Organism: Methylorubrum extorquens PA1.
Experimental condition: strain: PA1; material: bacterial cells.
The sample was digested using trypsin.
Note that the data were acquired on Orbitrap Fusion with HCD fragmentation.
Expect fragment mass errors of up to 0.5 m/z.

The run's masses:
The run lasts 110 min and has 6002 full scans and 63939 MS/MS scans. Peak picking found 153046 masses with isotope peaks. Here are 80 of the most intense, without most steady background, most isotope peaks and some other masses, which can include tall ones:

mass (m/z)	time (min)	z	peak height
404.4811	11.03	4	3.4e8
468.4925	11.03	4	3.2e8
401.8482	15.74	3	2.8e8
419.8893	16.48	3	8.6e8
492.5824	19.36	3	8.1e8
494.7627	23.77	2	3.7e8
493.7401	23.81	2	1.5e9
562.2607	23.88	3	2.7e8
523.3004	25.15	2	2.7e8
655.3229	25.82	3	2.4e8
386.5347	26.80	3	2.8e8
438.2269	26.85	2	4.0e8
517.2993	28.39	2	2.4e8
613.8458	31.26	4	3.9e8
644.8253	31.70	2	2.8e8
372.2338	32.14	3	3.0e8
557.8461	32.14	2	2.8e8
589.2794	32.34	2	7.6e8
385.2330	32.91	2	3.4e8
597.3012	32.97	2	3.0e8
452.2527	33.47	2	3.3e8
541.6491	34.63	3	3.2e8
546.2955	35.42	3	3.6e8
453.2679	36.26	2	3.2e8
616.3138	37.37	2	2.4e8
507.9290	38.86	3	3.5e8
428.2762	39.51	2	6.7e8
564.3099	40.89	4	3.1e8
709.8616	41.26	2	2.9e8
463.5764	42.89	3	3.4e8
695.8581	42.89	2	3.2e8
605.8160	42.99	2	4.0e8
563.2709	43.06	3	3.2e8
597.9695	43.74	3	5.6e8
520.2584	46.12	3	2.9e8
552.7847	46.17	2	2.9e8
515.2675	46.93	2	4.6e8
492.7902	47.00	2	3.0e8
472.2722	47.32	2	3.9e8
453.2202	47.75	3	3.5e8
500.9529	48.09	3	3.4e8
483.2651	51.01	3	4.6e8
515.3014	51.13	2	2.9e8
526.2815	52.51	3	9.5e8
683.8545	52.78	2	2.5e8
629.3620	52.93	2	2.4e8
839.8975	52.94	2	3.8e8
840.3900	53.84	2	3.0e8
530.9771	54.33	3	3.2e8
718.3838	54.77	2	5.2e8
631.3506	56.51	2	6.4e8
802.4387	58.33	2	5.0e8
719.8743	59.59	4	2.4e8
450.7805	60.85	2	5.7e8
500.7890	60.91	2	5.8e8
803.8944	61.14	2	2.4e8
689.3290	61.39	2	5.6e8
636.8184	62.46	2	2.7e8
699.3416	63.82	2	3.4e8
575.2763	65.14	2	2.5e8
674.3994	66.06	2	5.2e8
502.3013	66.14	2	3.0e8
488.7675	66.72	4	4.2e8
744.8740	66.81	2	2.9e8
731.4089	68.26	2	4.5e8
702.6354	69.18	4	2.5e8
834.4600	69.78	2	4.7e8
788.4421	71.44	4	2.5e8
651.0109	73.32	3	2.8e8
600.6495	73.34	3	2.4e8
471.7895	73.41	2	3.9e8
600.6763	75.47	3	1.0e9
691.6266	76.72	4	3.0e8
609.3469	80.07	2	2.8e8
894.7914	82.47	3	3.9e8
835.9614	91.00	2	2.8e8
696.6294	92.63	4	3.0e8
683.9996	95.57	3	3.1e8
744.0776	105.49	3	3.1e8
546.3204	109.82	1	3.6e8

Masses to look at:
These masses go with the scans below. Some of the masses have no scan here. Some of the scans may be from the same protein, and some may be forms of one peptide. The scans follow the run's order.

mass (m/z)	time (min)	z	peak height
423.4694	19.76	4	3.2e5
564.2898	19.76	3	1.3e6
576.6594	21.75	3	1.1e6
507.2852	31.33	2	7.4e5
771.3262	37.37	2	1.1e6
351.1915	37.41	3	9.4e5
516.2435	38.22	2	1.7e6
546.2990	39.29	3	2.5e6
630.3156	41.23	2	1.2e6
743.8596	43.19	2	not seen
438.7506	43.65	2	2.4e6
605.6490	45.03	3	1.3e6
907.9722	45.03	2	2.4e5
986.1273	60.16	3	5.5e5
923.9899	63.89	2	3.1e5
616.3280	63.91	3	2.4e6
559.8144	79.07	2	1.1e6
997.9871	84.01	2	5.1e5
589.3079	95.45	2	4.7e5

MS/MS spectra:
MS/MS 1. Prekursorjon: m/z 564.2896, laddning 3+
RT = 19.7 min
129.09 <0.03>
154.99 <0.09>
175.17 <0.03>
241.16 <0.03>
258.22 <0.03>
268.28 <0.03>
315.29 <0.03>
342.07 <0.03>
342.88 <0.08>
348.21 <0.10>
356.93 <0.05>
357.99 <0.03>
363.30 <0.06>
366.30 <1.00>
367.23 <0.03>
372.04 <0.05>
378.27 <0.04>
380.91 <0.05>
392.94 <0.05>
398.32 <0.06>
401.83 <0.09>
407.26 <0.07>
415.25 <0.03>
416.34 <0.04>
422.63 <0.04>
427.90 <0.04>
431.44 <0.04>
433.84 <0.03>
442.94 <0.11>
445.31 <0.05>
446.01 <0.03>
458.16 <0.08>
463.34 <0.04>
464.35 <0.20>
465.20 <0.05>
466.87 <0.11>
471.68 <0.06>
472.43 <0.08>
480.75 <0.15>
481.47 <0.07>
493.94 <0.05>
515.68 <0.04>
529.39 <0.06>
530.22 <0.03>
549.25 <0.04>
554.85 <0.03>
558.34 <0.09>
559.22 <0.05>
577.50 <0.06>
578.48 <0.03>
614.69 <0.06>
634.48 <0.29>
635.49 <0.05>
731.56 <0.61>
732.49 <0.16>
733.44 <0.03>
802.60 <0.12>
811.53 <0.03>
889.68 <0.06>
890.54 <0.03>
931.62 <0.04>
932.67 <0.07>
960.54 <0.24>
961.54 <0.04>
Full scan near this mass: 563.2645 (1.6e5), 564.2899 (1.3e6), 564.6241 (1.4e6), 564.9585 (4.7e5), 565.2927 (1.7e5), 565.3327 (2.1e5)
Top hit: TRKENMEAPGITSTR
Probability correct: 0.99
Assigned peaks:
175.17 y1
363.30 y3
366.30 y7++
401.83 y8++
445.31 b7++
464.35 y4
465.20 y4 isotope
480.75 b8++
529.39 b9++
577.50 y5
634.48 y6
635.49 y6 isotope
731.56 y7
732.49 y7 isotope
802.60 y8
889.68 b7
890.54 b7 isotope
931.62 y9
960.54 b8
961.54 b8 isotope

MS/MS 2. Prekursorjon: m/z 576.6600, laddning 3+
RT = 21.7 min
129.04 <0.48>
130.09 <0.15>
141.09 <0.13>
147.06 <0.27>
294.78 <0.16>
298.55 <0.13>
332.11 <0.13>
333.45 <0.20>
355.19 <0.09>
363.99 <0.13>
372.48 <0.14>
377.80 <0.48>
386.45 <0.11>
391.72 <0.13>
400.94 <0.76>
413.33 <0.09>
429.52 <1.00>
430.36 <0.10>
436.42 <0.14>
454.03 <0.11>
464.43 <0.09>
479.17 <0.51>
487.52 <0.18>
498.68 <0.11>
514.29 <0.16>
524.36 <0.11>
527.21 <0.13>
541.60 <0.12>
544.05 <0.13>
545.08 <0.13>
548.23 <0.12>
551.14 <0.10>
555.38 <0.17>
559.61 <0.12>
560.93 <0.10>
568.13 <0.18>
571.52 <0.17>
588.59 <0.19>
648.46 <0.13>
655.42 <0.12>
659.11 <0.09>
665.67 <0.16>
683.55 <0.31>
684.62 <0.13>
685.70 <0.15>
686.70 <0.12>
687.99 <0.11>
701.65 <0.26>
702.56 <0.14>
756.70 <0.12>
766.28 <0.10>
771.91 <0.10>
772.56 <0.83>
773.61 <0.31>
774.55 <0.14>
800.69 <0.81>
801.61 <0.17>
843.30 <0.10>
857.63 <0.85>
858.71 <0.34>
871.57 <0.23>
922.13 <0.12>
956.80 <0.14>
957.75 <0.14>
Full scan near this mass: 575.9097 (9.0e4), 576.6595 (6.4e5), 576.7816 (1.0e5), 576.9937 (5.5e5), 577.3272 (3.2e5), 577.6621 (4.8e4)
Top hit: KAQAAGSSAVGPDTVIKK
Probability correct: 0.99
Assigned peaks:
377.80 b9-H2O++
400.94 y7++
429.52 y8++
436.42 b10++
479.17 y9++
487.52 y4
588.59 y5
665.67 y14++
683.55 b8-H2O
684.62 b8-H2O isotope
772.56 b9
773.61 b9 isotope
800.69 y7 or y17++
857.63 y8
858.71 y8 isotope
871.57 b10
956.80 y9

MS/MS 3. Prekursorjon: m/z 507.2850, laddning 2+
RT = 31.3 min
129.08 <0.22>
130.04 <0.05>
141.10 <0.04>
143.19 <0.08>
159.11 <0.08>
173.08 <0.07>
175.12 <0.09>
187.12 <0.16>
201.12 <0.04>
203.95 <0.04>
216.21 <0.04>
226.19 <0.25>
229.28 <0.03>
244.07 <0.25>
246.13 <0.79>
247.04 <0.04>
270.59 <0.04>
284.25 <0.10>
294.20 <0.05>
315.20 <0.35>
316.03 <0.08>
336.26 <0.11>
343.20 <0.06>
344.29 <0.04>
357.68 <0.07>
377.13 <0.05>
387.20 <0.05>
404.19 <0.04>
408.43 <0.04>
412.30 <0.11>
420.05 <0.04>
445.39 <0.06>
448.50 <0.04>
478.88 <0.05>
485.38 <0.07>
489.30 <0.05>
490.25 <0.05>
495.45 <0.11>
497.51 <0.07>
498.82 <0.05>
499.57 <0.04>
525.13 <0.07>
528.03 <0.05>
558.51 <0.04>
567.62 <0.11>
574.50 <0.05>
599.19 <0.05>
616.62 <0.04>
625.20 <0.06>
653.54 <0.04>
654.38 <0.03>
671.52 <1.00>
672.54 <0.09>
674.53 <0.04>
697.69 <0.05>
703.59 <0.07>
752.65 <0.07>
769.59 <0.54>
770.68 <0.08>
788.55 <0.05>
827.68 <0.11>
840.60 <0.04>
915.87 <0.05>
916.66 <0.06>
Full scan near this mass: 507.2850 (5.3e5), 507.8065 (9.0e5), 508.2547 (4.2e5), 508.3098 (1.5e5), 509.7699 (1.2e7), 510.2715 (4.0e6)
Top hit: VSGVPGEQLK
Probability correct: 0.99
Assigned peaks:
129.08 y1-H2O
159.11 a2
187.12 b2
216.21 a3
226.19 b3-H2O
244.07 b3
315.20 a4
336.26 y6++
343.20 b4
412.30 a5
497.51 b6
574.50 y5
653.54 y6-H2O
671.52 y6
672.54 y6 isotope
752.65 y7-H2O
827.68 y8

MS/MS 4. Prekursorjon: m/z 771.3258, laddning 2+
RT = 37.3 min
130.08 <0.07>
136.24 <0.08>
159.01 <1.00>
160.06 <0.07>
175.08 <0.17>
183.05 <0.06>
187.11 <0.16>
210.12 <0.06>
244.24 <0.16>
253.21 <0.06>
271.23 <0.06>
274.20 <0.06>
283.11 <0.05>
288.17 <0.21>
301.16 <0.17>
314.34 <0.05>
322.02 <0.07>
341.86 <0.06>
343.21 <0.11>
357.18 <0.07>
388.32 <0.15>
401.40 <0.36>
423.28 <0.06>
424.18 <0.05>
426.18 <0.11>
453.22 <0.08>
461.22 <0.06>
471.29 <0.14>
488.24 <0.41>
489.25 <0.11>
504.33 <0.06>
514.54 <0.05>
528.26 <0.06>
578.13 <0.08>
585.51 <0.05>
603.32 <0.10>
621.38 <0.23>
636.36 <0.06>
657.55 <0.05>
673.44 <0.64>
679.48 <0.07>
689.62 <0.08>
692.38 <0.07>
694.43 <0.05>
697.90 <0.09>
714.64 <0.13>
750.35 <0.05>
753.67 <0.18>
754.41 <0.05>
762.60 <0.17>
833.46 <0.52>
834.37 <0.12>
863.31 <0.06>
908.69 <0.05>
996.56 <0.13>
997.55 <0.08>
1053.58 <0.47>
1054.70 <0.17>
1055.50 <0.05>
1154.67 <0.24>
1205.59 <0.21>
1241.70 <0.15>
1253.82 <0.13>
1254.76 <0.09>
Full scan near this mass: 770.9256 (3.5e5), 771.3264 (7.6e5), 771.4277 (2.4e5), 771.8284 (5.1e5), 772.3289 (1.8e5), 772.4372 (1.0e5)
Top hit: GGWSTGYC(+57.02)GQSPER
Probability correct: 0.99
Assigned peaks:
136.24 imm(Y)
159.01 imm(W)
175.08 y1
283.11 b3-H2O
301.16 b3
388.32 b4
401.40 y3
461.22 a5
471.29 b5-H2O or y4-NH3
488.24 y4
528.26 b6-H2O
578.13 y10++
621.38 y11++
673.44 y6
714.64 y12++
762.60 p-H2O++
833.46 y7
834.37 y7 isotope
996.56 y8
997.55 y8 isotope
1053.58 y9
1054.70 y9 isotope
1154.67 y10
1241.70 y11

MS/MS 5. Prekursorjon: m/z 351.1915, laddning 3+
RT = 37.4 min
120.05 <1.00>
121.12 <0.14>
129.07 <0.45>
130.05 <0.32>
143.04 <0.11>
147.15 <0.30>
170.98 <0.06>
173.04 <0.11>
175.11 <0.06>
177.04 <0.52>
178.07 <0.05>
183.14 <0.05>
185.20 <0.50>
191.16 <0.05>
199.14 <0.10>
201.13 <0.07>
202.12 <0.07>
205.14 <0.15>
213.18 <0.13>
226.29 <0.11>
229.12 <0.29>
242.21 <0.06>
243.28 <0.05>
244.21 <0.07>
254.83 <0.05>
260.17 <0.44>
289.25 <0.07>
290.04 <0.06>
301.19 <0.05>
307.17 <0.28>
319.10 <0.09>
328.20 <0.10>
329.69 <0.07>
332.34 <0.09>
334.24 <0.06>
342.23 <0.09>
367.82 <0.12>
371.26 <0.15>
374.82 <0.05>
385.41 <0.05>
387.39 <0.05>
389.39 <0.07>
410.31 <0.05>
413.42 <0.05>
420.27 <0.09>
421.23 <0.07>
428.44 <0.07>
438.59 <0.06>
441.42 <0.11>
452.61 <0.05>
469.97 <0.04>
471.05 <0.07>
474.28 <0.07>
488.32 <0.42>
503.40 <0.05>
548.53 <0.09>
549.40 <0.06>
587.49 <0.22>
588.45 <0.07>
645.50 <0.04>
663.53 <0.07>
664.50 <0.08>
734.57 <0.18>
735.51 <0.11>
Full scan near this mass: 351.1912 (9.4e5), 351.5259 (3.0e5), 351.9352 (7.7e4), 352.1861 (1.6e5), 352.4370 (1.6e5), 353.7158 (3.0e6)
Top hit: LGFADKLC(+57.02)K
Probability correct: 0.99
Assigned peaks:
120.05 imm(F)
129.07 y1-H2O
143.04 a2
147.15 y1
307.17 y2
332.34 y5++
367.82 y6++
371.26 b4-H2O
389.39 b4
420.27 y3
441.42 y7++
469.97 y8++
548.53 y4
734.57 y6
735.51 y6 isotope

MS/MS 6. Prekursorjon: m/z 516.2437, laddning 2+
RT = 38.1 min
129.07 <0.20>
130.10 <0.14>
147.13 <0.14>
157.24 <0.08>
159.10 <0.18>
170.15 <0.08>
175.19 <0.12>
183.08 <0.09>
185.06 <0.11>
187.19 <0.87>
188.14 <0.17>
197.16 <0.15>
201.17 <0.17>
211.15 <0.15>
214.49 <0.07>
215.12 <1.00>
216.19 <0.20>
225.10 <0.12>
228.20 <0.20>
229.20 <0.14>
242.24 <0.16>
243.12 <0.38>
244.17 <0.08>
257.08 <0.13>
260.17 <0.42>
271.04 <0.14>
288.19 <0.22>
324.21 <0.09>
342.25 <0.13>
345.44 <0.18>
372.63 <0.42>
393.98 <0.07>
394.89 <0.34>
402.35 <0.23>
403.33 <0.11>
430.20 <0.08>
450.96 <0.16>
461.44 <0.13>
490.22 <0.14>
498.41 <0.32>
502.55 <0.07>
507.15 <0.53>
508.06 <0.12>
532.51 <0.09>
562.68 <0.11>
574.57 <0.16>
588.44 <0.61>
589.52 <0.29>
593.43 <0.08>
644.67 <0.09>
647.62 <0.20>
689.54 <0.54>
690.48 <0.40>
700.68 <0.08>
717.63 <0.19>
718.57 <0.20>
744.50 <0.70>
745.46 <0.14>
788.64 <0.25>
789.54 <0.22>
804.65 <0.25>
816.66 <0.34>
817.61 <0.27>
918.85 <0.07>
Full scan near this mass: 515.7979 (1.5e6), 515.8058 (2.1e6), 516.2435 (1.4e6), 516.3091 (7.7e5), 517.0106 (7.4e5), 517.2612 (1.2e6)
Top hit: WTPDEVER
Probability correct: 0.98
Assigned peaks:
157.24 y1-H2O
175.19 y1
260.17 a2
288.19 b2
372.63 y6++
507.15 p-H2O++
532.51 y4
744.50 y6
745.46 y6 isotope

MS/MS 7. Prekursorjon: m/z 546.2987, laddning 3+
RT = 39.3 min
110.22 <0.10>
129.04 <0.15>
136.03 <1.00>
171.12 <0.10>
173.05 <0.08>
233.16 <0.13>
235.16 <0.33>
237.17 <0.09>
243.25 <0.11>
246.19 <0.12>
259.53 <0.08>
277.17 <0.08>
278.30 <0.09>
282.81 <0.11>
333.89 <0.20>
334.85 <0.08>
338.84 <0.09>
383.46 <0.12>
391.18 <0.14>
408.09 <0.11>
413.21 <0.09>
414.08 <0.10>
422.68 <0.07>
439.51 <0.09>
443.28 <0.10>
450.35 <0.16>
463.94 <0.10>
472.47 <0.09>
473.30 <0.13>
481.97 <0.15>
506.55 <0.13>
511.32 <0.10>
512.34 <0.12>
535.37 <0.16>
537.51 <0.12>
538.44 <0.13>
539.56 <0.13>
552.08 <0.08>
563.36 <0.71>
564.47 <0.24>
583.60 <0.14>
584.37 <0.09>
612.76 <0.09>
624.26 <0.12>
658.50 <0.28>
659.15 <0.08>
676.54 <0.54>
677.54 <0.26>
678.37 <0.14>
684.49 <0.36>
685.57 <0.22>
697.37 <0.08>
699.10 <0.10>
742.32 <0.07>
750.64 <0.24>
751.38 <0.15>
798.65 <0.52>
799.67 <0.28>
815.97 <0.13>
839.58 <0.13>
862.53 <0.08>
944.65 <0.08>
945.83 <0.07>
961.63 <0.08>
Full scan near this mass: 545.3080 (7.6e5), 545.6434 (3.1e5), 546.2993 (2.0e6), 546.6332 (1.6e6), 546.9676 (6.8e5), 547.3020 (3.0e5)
Top hit: HPGSAILYNTSLHVK
Probability correct: 0.99
Assigned peaks:
110.22 imm(H)
136.03 imm(Y)
235.16 b2
246.19 y2
338.84 b7++
383.46 y3
450.35 b5
535.37 a6
563.36 b6
564.47 b6 isotope
583.60 y5
658.50 b7-H2O
676.54 b7
677.54 b7 isotope
684.49 y6
750.64 y14++
798.65 y7
799.67 y7 isotope
839.58 b8
944.65 y8-NH3
961.63 y8

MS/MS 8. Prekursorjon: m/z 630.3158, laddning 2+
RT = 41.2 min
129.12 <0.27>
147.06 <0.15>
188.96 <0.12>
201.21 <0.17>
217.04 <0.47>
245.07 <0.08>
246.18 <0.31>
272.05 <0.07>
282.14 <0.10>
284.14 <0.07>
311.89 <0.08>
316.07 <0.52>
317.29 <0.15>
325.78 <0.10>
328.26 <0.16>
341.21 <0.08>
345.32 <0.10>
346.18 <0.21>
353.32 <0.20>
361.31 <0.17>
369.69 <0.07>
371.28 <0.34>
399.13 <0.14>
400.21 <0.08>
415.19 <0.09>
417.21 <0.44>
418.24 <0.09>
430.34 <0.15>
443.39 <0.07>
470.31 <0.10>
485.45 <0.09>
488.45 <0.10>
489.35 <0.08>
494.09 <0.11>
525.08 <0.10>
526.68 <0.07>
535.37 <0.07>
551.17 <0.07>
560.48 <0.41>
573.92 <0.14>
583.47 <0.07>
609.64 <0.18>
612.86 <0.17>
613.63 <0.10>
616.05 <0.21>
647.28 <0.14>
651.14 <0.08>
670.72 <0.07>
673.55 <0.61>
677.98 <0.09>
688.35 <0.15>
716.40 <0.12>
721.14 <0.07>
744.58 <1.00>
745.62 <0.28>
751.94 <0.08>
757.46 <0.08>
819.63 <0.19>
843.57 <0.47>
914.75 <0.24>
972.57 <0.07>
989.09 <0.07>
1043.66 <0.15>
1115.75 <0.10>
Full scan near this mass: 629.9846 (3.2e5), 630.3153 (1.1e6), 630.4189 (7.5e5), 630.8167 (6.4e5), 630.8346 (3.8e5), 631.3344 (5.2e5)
Top hit: TDEAVALAQDAR
Probability correct: 0.99
Assigned peaks:
217.04 b2
246.18 y2
328.26 b3-H2O
346.18 b3
361.31 y3
399.13 b4-H2O
417.21 b4
418.24 b4 isotope
488.45 a5
560.48 y5
673.55 y6
744.58 y7
745.62 y7 isotope
843.57 y8
914.75 y9
1043.66 y10

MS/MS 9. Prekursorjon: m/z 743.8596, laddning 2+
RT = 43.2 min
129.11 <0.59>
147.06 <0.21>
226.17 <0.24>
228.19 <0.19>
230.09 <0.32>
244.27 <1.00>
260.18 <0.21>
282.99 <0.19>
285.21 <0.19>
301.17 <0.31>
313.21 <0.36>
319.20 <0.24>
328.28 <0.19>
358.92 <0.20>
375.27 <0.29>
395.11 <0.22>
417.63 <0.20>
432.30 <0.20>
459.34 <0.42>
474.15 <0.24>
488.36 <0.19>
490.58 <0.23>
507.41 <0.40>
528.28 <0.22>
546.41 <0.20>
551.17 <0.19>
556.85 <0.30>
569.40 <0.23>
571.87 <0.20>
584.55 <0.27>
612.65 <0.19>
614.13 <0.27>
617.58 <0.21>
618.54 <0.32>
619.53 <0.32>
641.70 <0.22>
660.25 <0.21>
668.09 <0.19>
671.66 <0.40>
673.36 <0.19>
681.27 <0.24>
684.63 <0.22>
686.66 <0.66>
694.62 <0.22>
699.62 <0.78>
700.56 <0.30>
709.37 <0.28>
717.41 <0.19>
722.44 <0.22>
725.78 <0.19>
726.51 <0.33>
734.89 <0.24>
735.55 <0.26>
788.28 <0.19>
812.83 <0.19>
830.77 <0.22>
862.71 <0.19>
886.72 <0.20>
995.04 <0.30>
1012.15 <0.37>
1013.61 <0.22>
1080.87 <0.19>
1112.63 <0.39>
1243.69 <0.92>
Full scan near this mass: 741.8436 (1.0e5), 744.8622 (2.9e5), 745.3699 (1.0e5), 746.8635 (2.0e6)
Top hit: VC(+57.02)LDHGVSPFGNGK
Probability correct: 0.60
Assigned peaks:
129.11 y1-H2O
147.06 y1
260.18 b2
375.27 y4
488.36 b4
694.62 y13++
734.89 p-H2O++
862.71 y9
1112.63 b10

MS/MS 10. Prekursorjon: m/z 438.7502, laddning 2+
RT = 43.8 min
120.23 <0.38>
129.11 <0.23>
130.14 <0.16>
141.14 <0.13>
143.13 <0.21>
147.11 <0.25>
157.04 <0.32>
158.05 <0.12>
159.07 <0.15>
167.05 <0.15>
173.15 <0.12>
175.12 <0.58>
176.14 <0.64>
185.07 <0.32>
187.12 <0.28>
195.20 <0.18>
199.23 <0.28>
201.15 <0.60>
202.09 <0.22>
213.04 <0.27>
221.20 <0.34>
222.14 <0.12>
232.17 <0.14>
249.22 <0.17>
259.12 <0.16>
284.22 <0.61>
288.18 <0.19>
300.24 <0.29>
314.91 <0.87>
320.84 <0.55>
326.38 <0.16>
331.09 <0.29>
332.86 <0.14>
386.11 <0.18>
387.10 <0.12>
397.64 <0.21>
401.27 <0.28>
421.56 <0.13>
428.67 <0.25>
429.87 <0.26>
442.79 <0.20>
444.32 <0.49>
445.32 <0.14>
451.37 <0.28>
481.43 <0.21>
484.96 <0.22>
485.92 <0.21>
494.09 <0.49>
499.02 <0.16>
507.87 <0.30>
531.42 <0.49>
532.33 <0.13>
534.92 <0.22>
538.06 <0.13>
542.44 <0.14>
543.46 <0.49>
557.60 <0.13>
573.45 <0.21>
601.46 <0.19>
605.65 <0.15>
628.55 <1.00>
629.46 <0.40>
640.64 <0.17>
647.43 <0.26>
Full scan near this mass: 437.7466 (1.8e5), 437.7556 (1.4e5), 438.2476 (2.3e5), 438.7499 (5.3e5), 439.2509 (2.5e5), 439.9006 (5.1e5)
Top hit: FTPSLVGR
Probability correct: 0.85
Assigned peaks:
157.04 y1-H2O
175.12 y1
221.20 a2
232.17 y2
249.22 b2
314.91 y6++
331.09 y3
429.87 p-H2O++
444.32 y4
445.32 y4 isotope
531.42 y5
532.33 y5 isotope
628.55 y6
629.46 y6 isotope

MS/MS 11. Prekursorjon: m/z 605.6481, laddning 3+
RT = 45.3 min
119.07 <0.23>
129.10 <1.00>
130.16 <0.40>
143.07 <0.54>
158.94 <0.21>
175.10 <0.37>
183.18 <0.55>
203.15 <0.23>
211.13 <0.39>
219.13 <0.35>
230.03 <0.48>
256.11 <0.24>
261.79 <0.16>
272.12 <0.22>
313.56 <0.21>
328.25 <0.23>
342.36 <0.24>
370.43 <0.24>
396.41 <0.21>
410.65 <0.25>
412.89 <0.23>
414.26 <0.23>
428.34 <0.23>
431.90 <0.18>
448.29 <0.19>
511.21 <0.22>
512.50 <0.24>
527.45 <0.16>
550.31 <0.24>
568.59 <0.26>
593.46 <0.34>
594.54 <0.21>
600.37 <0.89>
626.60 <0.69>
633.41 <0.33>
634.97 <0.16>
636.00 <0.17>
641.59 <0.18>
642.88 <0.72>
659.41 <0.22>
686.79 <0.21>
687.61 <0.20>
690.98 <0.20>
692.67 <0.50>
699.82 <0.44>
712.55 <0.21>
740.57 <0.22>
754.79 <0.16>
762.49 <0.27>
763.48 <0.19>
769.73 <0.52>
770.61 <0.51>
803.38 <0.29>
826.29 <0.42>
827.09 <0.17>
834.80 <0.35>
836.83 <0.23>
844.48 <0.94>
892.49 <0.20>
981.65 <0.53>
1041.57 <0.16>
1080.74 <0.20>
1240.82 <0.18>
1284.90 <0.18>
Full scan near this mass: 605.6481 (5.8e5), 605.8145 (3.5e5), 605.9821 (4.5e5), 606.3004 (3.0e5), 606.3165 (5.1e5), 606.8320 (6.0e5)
Top hit: KFAALWGTNSIDHQAR
Probability correct: 0.99
Assigned peaks:
158.94 imm(W)
175.10 y1
256.11 y4++
370.43 y6++
511.21 y4
642.88 y11++
699.82 y12++
712.55 b13-H2O++
826.29 y7
827.09 y7 isotope
1041.57 y9

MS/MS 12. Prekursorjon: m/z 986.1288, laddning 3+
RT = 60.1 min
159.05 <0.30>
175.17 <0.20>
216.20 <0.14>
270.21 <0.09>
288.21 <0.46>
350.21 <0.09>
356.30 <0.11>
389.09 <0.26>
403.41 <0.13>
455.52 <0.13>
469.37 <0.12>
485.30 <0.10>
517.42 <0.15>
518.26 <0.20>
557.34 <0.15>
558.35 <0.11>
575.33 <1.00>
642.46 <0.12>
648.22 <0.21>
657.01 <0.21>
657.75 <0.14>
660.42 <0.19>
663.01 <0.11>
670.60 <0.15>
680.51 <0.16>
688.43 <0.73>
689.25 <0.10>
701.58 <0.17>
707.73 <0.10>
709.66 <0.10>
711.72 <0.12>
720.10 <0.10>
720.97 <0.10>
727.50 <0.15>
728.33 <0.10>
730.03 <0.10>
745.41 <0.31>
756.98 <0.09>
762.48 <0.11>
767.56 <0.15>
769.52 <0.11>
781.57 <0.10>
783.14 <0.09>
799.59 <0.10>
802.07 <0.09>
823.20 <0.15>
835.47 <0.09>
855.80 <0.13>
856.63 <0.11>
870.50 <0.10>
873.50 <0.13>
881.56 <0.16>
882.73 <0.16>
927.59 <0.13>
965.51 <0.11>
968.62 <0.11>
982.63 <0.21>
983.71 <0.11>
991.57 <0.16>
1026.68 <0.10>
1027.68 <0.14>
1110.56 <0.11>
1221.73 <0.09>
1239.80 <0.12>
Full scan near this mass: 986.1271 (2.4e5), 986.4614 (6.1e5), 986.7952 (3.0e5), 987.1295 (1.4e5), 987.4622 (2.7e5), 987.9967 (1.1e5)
Top hit: IC(+57.02)HSTTVAGVANTWGYGAQTNSYNDIR
Probability correct: 0.99
Assigned peaks:
175.17 y1
288.21 y2
403.41 y3
517.42 y4
657.01 b13++
680.51 y5
701.58 y12++
730.03 y13++
767.56 y6
769.52 b15-H2O++
799.59 b7
823.20 y14++
870.50 b8
873.50 y15++
881.56 y7
927.59 b9
965.51 y8-NH3
982.63 y8
983.71 y8 isotope
1026.68 b10
1110.56 y9

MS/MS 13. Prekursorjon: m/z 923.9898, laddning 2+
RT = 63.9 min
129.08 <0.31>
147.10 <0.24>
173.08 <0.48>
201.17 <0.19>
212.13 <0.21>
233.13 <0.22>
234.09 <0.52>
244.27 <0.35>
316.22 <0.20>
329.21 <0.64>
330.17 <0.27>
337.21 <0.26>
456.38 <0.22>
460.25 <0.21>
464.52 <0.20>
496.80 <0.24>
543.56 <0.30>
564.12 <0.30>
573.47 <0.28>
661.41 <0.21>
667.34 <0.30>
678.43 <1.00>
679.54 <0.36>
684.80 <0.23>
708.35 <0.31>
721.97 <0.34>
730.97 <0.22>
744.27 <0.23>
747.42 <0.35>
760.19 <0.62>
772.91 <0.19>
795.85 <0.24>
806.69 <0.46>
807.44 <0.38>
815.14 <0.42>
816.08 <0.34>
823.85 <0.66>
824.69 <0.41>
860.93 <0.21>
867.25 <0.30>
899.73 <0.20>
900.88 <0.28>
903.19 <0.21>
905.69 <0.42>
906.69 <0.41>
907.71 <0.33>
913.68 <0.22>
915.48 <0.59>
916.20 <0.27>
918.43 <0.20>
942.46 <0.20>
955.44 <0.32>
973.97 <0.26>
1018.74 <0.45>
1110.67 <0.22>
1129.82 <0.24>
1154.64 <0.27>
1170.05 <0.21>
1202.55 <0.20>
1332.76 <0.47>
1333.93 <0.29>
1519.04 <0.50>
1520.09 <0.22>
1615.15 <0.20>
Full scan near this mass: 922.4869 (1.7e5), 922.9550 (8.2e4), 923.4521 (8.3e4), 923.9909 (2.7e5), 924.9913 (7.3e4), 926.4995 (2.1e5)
Top hit: SIQWGEQIVKPAFESK
Probability correct: 0.99
Assigned peaks:
129.08 y1-H2O
147.10 y1
173.08 a2
201.17 b2
234.09 y2
329.21 b3
661.41 y6-NH3
667.34 y12++
678.43 y6
679.54 y6 isotope
760.19 y13++
806.69 y7
905.69 y8
915.48 p-H2O++
942.46 b8
1018.74 y9
1129.82 y10-NH3
1332.76 y12
1333.93 y12 isotope
1519.04 y13
1520.09 y13 isotope

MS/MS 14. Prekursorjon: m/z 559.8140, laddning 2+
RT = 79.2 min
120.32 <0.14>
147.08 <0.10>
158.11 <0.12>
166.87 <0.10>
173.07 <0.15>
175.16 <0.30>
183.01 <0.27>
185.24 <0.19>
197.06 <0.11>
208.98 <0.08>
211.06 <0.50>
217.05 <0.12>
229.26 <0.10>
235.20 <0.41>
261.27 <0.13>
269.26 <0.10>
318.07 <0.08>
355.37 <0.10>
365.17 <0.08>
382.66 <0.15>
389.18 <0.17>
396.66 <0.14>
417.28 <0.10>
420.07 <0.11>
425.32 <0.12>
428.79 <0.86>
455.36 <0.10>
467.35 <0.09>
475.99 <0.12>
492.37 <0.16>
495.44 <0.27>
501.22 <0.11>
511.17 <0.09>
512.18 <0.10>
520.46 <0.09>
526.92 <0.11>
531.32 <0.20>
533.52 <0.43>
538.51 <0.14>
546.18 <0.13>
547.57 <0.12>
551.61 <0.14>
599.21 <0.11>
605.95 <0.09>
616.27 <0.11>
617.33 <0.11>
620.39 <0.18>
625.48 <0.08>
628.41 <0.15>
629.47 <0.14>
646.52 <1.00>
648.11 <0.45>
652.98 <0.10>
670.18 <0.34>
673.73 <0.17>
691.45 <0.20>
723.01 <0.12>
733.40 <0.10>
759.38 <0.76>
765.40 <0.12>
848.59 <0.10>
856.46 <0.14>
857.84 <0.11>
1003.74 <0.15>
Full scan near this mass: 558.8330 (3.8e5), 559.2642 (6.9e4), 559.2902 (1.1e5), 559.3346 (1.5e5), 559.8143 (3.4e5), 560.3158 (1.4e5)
Top hit: DFPIILTSGR
Probability correct: 0.99
Assigned peaks:
120.32 imm(F)
175.16 y1
235.20 a2
428.79 y8++
455.36 b4-H2O
533.52 y5
628.41 y6-H2O
646.52 y6
759.38 y7
856.46 y8
1003.74 y9

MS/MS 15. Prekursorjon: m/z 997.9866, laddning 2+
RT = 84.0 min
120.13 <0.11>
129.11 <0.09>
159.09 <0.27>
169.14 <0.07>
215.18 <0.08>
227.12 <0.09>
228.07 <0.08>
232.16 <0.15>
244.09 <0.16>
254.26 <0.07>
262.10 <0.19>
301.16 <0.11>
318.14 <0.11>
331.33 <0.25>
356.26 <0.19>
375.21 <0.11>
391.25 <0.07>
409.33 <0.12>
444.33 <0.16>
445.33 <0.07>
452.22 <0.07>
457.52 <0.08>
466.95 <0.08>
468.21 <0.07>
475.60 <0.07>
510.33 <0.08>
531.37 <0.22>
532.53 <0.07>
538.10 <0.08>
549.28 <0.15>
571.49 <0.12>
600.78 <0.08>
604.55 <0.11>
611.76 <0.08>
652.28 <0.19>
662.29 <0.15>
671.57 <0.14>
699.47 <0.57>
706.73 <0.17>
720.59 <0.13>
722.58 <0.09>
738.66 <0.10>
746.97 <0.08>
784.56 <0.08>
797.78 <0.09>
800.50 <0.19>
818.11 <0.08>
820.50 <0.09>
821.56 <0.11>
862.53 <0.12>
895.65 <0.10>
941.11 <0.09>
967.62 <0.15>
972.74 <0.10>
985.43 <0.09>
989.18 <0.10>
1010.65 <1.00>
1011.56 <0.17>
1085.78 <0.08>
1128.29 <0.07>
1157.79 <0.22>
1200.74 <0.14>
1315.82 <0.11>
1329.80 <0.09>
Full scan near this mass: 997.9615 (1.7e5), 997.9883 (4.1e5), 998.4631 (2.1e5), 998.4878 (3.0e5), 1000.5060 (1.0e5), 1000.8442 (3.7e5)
Top hit: TC(+57.02)FTGLSAFPITPASPDGR
Probability correct: 0.99
Assigned peaks:
120.13 imm(F)
215.18 y2-NH3
232.16 y2
244.09 b2-H2O
262.10 b2
391.25 b3-H2O
409.33 b3
444.33 y4
457.52 y9++
510.33 b4
531.37 y5
532.53 y5 isotope
549.28 b5-H2O
699.47 y7
800.50 y8
820.50 b8-H2O
967.62 b9-H2O
985.43 b9
989.18 p-H2O++
1010.65 y10
1011.56 y10 isotope
1157.79 y11
1315.82 y13

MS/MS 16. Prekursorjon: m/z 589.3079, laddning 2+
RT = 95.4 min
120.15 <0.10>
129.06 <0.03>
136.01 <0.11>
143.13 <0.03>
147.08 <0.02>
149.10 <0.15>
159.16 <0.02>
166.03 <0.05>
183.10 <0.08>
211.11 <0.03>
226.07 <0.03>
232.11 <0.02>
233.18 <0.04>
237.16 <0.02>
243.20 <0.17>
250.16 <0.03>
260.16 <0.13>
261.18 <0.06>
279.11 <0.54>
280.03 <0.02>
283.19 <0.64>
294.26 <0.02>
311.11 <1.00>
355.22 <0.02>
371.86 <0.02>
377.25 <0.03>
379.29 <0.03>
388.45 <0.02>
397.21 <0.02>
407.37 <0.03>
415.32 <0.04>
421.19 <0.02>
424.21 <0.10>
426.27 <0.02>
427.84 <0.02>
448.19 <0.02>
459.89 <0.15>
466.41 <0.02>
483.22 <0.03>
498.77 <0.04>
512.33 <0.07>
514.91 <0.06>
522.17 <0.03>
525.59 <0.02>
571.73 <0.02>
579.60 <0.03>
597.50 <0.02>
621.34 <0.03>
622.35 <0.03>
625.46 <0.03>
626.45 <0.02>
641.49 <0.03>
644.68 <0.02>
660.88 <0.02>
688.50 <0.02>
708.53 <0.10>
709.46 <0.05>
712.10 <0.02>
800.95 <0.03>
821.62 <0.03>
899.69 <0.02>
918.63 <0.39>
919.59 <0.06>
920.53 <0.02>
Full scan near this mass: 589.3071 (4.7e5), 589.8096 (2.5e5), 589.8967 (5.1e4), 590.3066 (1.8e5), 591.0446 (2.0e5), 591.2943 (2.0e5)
Top hit: MQPLWDLFK
Probability correct: 0.99
Assigned peaks:
120.15 imm(F)
147.08 y1
159.16 imm(W)
243.20 b2-NH3
260.16 b2
294.26 y2
407.37 y3
459.89 y7++
708.53 y5
709.46 y5 isotope
821.62 y6
918.63 y7
919.59 y7 isotope

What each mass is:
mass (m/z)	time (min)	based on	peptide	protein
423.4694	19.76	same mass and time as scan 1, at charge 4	TRKENMEAPGITSTR	fdh3A
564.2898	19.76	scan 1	TRKENMEAPGITSTR	fdh3A
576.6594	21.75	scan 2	KAQAAGSSAVGPDTVIKK	fdh3A
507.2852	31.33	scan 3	VSGVPGEQLK	fdh3A
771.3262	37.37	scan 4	GGWSTGYC(+57.02)GQSPER	fdh3A
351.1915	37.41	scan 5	LGFADKLC(+57.02)K	fdh3A
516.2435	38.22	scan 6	WTPDEVER	fdh3A
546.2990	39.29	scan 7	HPGSAILYNTSLHVK	fdh3A
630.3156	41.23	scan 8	TDEAVALAQDAR	Dihydrodipicolinate synthase family protein (A0AAX3WGX8)
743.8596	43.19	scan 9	VC(+57.02)LDHGVSPFGNGK (uncertain)	fdh3A, if the peptide is right
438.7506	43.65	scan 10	FTPSLVGR	Dihydrodipicolinate synthase family protein (A0AAX3WGX8)
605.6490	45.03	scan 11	KFAALWGTNSIDHQAR	fdh3A
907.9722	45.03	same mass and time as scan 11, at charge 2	KFAALWGTNSIDHQAR	fdh3A
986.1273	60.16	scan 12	IC(+57.02)HSTTVAGVANTWGYGAQTNSYNDIR	fdh3A
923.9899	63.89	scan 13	SIQWGEQIVKPAFESK	fdh3A
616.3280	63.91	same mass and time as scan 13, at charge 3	SIQWGEQIVKPAFESK	fdh3A
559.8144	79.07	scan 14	DFPIILTSGR	fdh3A
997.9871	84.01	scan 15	TC(+57.02)FTGLSAFPITPASPDGR	Dihydrodipicolinate synthase family protein (A0AAX3WGX8)
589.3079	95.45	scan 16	MQPLWDLFK	Dihydrodipicolinate synthase family protein (A0AAX3WGX8)

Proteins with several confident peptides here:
- Scans 1, 2, 3, 4, 5, 6, 7, 11, 12, 13 and 14: 11 peptides of Formate dehydrogenase alpha subunit (Tat pathway signal) (fdh3A, A0A1P8QL43, Methylorubrum extorquens). These scans cover residues 56-73, 184-226, 324-341, 455-469, 557-572, 585-593, 614-627, 671-685 and 842-851 of its 980 residues. Scan 9 may belong here too.
- Scans 8, 10, 15 and 16: 4 peptides of Dihydrodipicolinate synthase family protein (KEC54_03790, A0AAX3WGX8, Methylorubrum extorquens). These scans cover residues 2-20, 84-95, 145-152 and 242-250 of its 297 residues.